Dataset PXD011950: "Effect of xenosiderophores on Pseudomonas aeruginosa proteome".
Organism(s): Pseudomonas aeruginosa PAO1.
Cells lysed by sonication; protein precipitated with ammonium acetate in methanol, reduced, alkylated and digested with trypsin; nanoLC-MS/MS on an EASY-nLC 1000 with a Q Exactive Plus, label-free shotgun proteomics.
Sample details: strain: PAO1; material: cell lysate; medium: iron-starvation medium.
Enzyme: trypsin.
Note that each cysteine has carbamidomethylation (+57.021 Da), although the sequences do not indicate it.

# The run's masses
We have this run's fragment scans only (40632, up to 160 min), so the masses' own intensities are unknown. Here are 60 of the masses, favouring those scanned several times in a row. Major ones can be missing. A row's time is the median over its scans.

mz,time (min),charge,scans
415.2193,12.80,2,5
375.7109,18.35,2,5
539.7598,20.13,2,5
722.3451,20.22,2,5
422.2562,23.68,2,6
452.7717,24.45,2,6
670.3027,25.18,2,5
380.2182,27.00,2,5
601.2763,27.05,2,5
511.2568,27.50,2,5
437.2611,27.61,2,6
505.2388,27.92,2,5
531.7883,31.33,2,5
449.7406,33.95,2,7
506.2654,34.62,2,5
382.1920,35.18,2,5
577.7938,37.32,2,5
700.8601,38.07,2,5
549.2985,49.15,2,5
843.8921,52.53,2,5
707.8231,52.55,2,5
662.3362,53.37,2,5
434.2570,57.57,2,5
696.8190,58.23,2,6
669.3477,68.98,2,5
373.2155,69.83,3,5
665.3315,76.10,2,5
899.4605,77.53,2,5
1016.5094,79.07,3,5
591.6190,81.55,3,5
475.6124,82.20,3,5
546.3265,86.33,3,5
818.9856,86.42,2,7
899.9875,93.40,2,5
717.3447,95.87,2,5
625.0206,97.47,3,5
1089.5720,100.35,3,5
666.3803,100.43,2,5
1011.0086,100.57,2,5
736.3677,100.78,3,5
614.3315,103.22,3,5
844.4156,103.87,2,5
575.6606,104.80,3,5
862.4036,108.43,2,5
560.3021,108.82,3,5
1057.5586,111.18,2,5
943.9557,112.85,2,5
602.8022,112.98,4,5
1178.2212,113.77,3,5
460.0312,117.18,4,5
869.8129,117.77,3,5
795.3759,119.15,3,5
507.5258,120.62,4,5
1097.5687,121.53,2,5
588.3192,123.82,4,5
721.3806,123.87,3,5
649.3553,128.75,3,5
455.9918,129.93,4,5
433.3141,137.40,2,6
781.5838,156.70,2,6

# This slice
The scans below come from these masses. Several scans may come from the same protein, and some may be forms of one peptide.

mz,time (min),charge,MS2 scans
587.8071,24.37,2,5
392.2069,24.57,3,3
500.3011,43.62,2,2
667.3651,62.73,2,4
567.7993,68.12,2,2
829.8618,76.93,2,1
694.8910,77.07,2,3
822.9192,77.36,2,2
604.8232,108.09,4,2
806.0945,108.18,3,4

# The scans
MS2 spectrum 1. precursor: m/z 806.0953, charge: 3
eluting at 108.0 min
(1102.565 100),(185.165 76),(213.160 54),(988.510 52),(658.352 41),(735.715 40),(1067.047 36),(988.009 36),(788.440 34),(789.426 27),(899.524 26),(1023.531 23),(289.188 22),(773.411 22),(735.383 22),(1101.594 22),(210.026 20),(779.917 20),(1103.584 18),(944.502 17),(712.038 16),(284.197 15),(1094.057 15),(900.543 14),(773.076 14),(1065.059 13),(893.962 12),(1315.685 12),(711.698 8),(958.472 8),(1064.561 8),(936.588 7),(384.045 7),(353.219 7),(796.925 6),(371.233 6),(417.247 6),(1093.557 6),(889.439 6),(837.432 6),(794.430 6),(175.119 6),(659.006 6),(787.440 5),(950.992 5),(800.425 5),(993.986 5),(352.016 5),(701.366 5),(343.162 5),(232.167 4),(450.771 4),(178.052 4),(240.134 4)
Labelled peaks:
289.188  y3
1315.685  y13
658.352  y13++
779.917  y15++
837.432  y16++
893.962  y17++
944.502  y18++
988.009  y19++
1023.531  y20++
1067.047  y21++
711.698  y21+++
1102.565  y22++
735.383  y22+++
773.076  y23+++
213.160  b2
284.197  b3
371.233  b4
1101.594  b11
1064.561  b21++
1093.557  y22-H2O++
1094.057  y22-NH3++
353.219  b4-H2O
185.165  a2
800.425  precursor-NH3+++
343.162  int. NID
712.038  y21+++ 13C
735.715  y22+++ 13C
773.411  y23+++ 13C
988.510  y19++ 13C
1065.059  b21++ 13C
Candidate sequences:
1. VLASASTLDKDLREGATGNIDAAK, very likely, 90%
Source protein: Large ribosomal subunit protein uL18 (rplR, Q9HWF1)

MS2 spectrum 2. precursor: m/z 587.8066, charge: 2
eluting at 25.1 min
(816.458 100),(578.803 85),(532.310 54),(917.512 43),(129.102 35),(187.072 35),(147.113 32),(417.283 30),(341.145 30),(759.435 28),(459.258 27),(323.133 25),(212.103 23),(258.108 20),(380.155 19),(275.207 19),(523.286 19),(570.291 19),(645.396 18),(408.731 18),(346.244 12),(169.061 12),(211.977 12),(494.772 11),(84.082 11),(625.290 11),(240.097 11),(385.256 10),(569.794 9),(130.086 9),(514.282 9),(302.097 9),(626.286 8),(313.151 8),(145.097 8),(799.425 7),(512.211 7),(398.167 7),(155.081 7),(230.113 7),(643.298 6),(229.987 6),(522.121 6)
Labelled peaks:
147.113  y1
275.207  y2
346.244  y3
417.283  y4
532.310  y5
645.396  y6
759.435  y7
816.458  y8
408.731  y8++
917.512  y9
459.258  y9++
494.772  y10++
523.286  y11++
187.072  b2
258.108  b3
643.298  b7
129.102  y1-H2O
130.086  y1-NH3
799.425  y8-NH3
514.282  y11-H2O++
169.061  b2-H2O
240.097  b3-H2O
341.145  b4-H2O
398.167  b5-H2O
512.211  b6-H2O
625.290  b7-H2O
626.286  b7-NH3
230.113  a3
578.803  precursor-H2O++
84.082  immonium K-NH3
Candidate sequences:
1. EGATGNIDAAKK, near certain, 99%
Source protein: Large ribosomal subunit protein uL18 (rplR, Q9HWF1)

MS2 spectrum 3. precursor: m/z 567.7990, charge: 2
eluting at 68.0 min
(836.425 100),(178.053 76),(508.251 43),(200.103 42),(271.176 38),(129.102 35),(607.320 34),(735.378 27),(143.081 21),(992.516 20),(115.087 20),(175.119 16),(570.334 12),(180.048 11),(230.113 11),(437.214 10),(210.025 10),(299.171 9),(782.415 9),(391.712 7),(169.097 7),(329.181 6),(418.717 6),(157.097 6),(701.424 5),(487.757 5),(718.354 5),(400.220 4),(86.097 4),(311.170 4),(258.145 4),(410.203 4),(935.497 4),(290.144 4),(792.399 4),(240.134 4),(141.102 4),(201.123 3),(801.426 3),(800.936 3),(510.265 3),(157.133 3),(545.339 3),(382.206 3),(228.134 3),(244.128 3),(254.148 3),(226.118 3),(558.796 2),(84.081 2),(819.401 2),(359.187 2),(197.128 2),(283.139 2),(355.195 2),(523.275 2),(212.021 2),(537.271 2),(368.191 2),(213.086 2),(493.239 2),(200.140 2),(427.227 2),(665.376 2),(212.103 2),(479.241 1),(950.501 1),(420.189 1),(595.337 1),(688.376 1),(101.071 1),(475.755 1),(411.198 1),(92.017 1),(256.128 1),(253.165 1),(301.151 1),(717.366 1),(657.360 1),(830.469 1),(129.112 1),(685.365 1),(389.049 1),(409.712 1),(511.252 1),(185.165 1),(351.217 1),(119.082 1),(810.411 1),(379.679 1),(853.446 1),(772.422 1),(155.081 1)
Labelled peaks:
175.119  y1
290.144  y2
437.214  y3
508.251  y4
607.320  y5
735.378  y6
368.191  y6++
836.425  y7
418.717  y7++
935.497  y8
992.516  y9
143.081  b2
200.103  b3
299.171  b4
400.220  b5
420.189  y3-NH3
717.366  y6-H2O
718.354  y6-NH3
359.187  y6-H2O++
819.401  y7-NH3
409.712  y7-H2O++
410.203  y7-NH3++
487.757  y9-H2O++
523.275  y10-H2O++
382.206  b5-H2O
510.265  b6-H2O
511.252  b6-NH3
115.087  a2
271.176  a4
558.796  precursor-H2O++
129.102  int. GV-CO
157.097  int. GV
200.140  int. QV-CO
201.123  int. VT
212.103  int. TQ-H2O
228.134  int. QV
230.113  int. TQ
240.134  int. GVT-H2O
258.145  int. GVT
311.170  int. VTQ-H2O
329.181  int. VTQ
101.071  immonium Q
129.112  immonium R
Candidate sequences:
1. AAGVTQVAFDR, near certain, 99%
Source protein: Large ribosomal subunit protein uL18 (rplR, Q9HWF1)
Probable second peptide in the scan: ALPAPDPALNR (2+, m/z 567.82): y5 570.334, y6 685.365, y7 782.415, y8 853.446, y9 950.501

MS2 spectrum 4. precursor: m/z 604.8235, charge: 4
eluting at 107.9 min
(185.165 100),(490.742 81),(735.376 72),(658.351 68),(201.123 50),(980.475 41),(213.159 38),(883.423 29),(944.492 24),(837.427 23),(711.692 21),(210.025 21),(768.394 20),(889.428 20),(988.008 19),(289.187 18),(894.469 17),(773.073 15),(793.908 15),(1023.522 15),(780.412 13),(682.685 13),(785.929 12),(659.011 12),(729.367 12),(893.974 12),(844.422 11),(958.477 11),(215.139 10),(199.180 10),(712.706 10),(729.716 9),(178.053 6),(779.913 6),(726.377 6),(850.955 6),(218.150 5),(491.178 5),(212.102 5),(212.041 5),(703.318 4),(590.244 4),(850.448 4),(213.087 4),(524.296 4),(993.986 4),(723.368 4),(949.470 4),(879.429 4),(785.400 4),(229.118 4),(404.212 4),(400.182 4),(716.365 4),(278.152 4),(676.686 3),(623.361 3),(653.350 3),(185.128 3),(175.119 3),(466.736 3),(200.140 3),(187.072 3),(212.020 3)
Same neutral mass as scan 1, in a different charge state and at about the same time. Recurring here: that scan's y16++, y17++, y18++, y19++, y20++, y21+++, y22+++ and y23+++.
Labelled peaks:
218.150  y2
289.187  y3
404.212  y4
658.351  y13++
779.913  y15++
837.427  y16++
893.974  y17++
944.492  y18++
988.008  y19++
659.011  y19+++
1023.522  y20++
682.685  y20+++
711.692  y21+++
735.376  y22+++
773.073  y23+++
213.159  b2
200.140  y2-H2O
201.123  y2-NH3
185.165  a2
185.128  int. LA
187.072  int. EG
215.139  int. TL
229.118  int. LD
400.182  int. GNID
894.469  y17++ 13C
Candidate sequences:
1. VLASASTLDKDLREGATGNIDAAK, near certain, 99%
Source protein: Large ribosomal subunit protein uL18 (rplR, Q9HWF1)

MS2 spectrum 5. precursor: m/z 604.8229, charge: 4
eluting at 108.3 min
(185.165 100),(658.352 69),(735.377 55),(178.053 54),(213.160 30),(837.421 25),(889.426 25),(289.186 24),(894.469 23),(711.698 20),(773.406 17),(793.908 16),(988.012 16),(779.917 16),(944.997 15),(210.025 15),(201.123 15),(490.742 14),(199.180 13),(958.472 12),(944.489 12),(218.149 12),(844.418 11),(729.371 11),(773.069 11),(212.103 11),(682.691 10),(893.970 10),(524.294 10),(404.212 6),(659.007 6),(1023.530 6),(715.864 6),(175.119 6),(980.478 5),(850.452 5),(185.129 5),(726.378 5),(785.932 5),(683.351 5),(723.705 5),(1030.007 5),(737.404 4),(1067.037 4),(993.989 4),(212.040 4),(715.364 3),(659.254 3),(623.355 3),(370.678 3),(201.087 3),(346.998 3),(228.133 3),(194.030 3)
The same neutral mass as scan 1, in a different charge state and at about the same time. The peaks in common include that scan's y17++, y18++, y19++, y20++, y21++, y21+++, y22+++ and y23+++.
Labelled peaks:
218.149  y2
289.186  y3
404.212  y4
658.352  y13++
715.864  y14++
779.917  y15++
837.421  y16++
893.970  y17++
944.489  y18++
988.012  y19++
659.007  y19+++
1023.530  y20++
682.691  y20+++
1067.037  y21++
711.698  y21+++
735.377  y22+++
773.069  y23+++
213.160  b2
201.123  y2-NH3
185.165  a2
185.129  int. LA
228.133  int. NI
773.406  y23+++ 13C
944.997  y18++ 13C
Candidate sequences:
1. VLASASTLDKDLREGATGNIDAAK, near certain, 99%
Source protein: Large ribosomal subunit protein uL18 (rplR, Q9HWF1)

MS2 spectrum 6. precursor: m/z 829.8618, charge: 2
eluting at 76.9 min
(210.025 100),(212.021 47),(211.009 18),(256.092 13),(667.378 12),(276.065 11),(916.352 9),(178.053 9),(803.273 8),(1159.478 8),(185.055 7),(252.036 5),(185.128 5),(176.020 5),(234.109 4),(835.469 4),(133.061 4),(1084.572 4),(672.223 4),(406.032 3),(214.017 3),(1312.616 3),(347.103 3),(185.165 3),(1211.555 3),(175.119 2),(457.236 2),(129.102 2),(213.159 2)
Labelled peaks: nothing assigned
Candidate sequences: unassigned

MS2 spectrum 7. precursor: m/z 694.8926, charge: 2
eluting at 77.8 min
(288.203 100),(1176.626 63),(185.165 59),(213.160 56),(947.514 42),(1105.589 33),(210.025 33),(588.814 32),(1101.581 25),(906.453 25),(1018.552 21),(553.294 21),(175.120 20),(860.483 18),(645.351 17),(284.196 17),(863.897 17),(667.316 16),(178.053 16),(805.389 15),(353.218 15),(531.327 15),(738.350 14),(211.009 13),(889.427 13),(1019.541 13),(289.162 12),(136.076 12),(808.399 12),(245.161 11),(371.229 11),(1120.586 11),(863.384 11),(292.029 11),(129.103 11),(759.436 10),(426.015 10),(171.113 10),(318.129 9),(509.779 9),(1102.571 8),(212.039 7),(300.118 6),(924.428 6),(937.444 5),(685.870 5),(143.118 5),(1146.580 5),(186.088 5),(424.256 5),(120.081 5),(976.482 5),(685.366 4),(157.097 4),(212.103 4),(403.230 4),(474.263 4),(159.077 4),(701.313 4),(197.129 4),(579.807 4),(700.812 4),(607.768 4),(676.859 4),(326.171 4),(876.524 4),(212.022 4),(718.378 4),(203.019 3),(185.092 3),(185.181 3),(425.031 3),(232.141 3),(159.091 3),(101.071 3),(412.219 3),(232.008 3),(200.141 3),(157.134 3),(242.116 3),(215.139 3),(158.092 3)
Against scan 5, the neutral mass is about 1027.49 Da lighter. The peaks in common include scan 5's b2. Moved by the same mass, divided by the ion's charge: scan 5's y19++ to 474.263 (y8++ here), y20++ to 509.779 (y9++ here), y21++ to 553.294 (y10++ here).
Labelled peaks:
175.120  y1
288.203  y2
403.230  y3
531.327  y4
759.436  y6
860.483  y7
947.514  y8
474.263  y8++
1018.552  y9
509.779  y9++
1105.589  y10
553.294  y10++
1176.626  y11
588.814  y11++
645.351  y12++
213.160  b2
284.196  b3
371.229  b4
1101.581  b11
158.092  y1-NH3
579.807  y11-H2O++
353.218  b4-H2O
424.256  b5-H2O
185.165  a2
159.077  int. AS
197.129  int. TL-H2O
215.139  int. TL
Candidate sequences:
1. VLASASTLDKDLR, near certain, 99%
Source protein: Large ribosomal subunit protein uL18 (rplR, Q9HWF1)
Probable second peptide in the scan: GVLTITSATGENVK (2+, m/z 695.38): b2 157.097, y7 718.378, y9 906.453, y10 1019.541, y11 1120.586

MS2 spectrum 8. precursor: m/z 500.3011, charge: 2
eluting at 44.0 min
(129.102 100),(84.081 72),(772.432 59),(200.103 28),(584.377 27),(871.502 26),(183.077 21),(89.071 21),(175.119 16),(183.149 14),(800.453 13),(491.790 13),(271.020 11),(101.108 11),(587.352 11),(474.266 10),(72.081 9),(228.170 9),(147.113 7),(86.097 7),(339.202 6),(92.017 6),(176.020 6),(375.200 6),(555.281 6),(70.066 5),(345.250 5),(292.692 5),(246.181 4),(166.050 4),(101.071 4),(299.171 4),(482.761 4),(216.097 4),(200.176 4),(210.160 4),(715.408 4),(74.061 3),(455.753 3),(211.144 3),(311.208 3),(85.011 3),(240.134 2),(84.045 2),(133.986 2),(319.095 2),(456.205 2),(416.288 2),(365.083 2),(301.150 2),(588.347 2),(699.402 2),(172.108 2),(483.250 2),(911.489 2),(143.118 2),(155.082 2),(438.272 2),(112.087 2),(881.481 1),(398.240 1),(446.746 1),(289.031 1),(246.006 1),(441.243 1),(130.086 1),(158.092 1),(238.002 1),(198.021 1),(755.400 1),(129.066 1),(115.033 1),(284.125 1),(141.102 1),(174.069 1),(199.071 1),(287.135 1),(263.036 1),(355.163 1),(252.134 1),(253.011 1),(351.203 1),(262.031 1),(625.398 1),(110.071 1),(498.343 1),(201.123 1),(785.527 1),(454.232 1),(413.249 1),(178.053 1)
Labelled peaks:
175.119  y1
375.200  y3
474.266  y4
587.352  y5
715.408  y6
772.432  y7
871.502  y8
228.170  b2
413.249  b4
625.398  b6
158.092  y1-NH3
287.135  y2-NH3
755.400  y7-NH3
210.160  b2-H2O
211.144  b2-NH3
101.108  a1
200.176  a2
491.790  precursor-NH3++
299.171  int. GQL
398.240  int. VGQL
72.081  immonium V
84.045  immonium E-H2O
84.081  immonium K-NH3
86.097  immonium L/I
101.071  immonium Q
112.087  immonium R-NH3
Candidate sequences:
1. KVGQLVAER, near certain, 99%
Source protein: Large ribosomal subunit protein uL18 (rplR, Q9HWF1)
Probable second peptide in the scan: AQTDPAAVVK (2+, m/z 500.28): y1 147.113, b2 200.103, y2 246.181, b3 301.150, y3 345.250, y4 416.288, y6 584.377, y7 699.402, y8 800.453

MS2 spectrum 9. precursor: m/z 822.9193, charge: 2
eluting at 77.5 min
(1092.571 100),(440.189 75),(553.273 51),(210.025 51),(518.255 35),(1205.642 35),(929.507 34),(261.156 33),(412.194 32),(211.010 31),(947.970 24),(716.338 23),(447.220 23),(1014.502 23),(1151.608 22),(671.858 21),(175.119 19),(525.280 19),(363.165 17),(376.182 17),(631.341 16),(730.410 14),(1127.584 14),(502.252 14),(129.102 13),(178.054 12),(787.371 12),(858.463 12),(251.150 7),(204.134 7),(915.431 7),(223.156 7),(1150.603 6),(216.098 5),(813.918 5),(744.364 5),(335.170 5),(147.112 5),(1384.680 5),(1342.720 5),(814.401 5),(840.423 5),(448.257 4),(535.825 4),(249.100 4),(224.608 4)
Labelled peaks:
147.112  y1
204.134  y2
261.156  y3
376.182  y4
447.220  y5
518.255  y6
631.341  y7
730.410  y8
858.463  y9
929.507  y10
1092.571  y11
1205.642  y12
1342.720  y13
671.858  y13++
440.189  b4
553.273  b5
716.338  b6
787.371  b7
915.431  b8
1014.502  b9
1127.584  b10
1384.680  b13
129.102  y1-H2O
412.194  a4
525.280  a5
813.918  precursor-H2O++
814.401  precursor-NH3++
216.098  int. SQ
223.156  int. HI-CO
251.150  int. HI
363.165  int. YAQ
Candidate sequences:
1. SSQHIYAQVIAADGGK, near certain, 99%
Source protein: Large ribosomal subunit protein uL18 (rplR, Q9HWF1)

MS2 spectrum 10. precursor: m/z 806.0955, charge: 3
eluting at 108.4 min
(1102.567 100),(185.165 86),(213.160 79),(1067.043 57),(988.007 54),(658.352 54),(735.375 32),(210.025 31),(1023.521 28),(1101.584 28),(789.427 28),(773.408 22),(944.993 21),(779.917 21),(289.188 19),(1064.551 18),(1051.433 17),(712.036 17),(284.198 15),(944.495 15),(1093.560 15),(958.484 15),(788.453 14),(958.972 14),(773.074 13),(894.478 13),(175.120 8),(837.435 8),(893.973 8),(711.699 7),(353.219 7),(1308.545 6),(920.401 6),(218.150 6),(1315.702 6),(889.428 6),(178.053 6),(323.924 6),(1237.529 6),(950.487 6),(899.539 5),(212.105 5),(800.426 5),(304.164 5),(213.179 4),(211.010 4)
Same neutral mass as scan 4, at another charge and at about the same time. Shared peaks include that scan's y16++, y17++, y18++, y19++, y20++, y21+++, y22+++ and y23+++.
Labelled peaks:
218.150  y2
289.188  y3
1315.702  y13
658.352  y13++
779.917  y15++
837.435  y16++
893.973  y17++
944.495  y18++
988.007  y19++
1023.521  y20++
1067.043  y21++
711.699  y21+++
1102.567  y22++
735.375  y22+++
773.074  y23+++
213.160  b2
284.198  b3
1101.584  b11
950.487  b19++
1064.551  b21++
1093.560  y22-H2O++
353.219  b4-H2O
185.165  a2
800.426  precursor-NH3+++
712.036  y21+++ 13C
773.408  y23+++ 13C
894.478  y17++ 13C
944.993  y18++ 13C
Candidate sequences:
1. VLASASTLDKDLREGATGNIDAAK, near certain, 99%
Source protein: Large ribosomal subunit protein uL18 (rplR, Q9HWF1)

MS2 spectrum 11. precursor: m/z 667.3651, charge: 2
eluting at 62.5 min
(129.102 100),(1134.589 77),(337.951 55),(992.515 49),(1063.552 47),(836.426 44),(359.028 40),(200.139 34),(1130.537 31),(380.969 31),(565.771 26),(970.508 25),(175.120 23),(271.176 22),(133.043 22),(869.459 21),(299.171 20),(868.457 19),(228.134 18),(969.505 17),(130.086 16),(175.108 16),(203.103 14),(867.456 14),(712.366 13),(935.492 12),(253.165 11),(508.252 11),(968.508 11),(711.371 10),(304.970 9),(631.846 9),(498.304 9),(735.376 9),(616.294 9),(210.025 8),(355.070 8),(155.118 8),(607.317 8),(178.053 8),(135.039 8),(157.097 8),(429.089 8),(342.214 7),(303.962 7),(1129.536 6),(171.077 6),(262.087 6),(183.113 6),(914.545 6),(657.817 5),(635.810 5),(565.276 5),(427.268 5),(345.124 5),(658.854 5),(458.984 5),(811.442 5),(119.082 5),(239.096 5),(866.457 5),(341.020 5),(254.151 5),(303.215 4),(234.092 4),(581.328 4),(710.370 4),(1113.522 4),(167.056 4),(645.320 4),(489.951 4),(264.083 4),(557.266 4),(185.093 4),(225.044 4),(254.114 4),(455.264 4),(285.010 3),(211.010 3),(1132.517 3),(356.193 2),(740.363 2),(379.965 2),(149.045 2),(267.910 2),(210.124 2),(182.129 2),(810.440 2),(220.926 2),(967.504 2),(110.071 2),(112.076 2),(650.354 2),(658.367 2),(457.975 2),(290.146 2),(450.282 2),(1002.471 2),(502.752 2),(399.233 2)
Compared with scan 3, this peptide measures about 199.13 Da heavier. The peaks in common include that scan's y1, y2, y4, y5, y6, y7, y8 and y9. Shifted by that mass: that scan's b2 to 342.214 (b4 here), b3 to 399.233 (b5 here), b4 to 498.304 (b6 here).
Labelled peaks:
175.120  y1
290.146  y2
508.252  y4
607.317  y5
735.376  y6
836.426  y7
935.492  y8
992.515  y9
1063.552  y10
1134.589  y11
631.846  y12++
200.139  b2
271.176  b3
342.214  b4
399.233  b5
498.304  b6
182.129  b2-H2O
183.113  b2-NH3
253.165  b3-H2O
254.151  b3-NH3
658.854  precursor-NH3++
228.134  int. AGV
299.171  int. QVA
Candidate sequences:
1. AKAAGVTQVAFDR, near certain, 99%
Source protein: Large ribosomal subunit protein uL18 (rplR, Q9HWF1)

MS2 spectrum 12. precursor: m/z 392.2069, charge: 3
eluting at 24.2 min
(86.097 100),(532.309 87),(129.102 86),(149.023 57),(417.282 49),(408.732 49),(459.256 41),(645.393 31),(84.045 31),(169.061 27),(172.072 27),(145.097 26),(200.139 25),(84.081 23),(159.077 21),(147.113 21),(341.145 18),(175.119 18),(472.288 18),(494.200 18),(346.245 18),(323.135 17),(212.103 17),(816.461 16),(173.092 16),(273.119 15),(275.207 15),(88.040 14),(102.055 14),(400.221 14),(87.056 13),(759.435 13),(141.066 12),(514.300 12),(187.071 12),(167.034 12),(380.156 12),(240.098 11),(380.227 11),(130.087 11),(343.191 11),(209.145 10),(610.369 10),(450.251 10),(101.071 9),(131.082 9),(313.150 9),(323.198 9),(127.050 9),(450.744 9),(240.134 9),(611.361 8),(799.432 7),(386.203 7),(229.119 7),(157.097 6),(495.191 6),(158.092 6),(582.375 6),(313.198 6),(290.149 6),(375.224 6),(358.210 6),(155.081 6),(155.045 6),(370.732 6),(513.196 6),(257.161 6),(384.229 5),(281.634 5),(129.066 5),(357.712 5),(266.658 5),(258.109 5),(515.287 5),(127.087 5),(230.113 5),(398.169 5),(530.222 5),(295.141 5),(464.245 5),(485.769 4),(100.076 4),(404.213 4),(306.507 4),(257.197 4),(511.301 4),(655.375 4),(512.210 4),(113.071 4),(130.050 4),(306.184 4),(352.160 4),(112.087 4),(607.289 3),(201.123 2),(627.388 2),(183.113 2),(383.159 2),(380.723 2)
Same neutral mass as scan 2, in a different charge state. The peaks in common include that scan's y3, y4, y5, y6, y7, y8, y8++ and y9++.
Labelled peaks:
147.113  y1
275.207  y2
346.245  y3
417.282  y4
209.145  y4++
532.309  y5
266.658  y5++
645.393  y6
323.198  y6++
759.435  y7
816.461  y8
408.732  y8++
459.256  y9++
306.507  y9+++
187.071  b2
258.109  b3
530.222  b6
129.102  y1-H2O
130.087  y1-NH3
257.197  y2-H2O
514.300  y5-H2O
515.287  y5-NH3
627.388  y6-H2O
799.432  y8-NH3
400.221  y8-NH3++
450.251  y9-H2O++
450.744  y9-NH3++
485.769  y10-H2O++
169.061  b2-H2O
240.098  b3-H2O
341.145  b4-H2O
398.169  b5-H2O
512.210  b6-H2O
513.196  b6-NH3
102.055  a1
159.077  a2
230.113  a3
386.203  precursor-H2O+++
101.071  int. GA-CO
129.066  int. GA
145.097  int. AT-CO
155.081  int. AT-H2O
172.072  int. GN
173.092  int. AT
200.139  int. AK
201.123  int. ID-CO
229.119  int. ID
273.119  int. TGN
84.045  immonium E-H2O
84.081  immonium K-NH3
86.097  immonium L/I
87.056  immonium N
88.040  immonium D
Candidate sequences:
1. EGATGNIDAAKK, near certain, 99%
Source protein: Large ribosomal subunit protein uL18 (rplR, Q9HWF1)

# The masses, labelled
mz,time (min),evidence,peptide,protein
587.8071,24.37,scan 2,EGATGNIDAAKK,rplR
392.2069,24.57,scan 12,EGATGNIDAAKK,rplR
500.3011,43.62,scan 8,KVGQLVAER,rplR
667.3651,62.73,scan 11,AKAAGVTQVAFDR,rplR
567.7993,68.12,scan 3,AAGVTQVAFDR,rplR
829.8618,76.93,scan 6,unknown,-
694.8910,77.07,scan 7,VLASASTLDKDLR,rplR
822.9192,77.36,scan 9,SSQHIYAQVIAADGGK,rplR
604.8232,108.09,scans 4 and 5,VLASASTLDKDLREGATGNIDAAK,rplR
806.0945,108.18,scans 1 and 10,VLASASTLDKDLREGATGNIDAAK,rplR

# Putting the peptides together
- Scans 1, 2, 3, 4, 5, 7, 8, 9, 10, 11 and 12: 7 peptides of Large ribosomal subunit protein uL18 (rplR, Q9HWF1). These scans cover residues 32-93 of its 116 residues.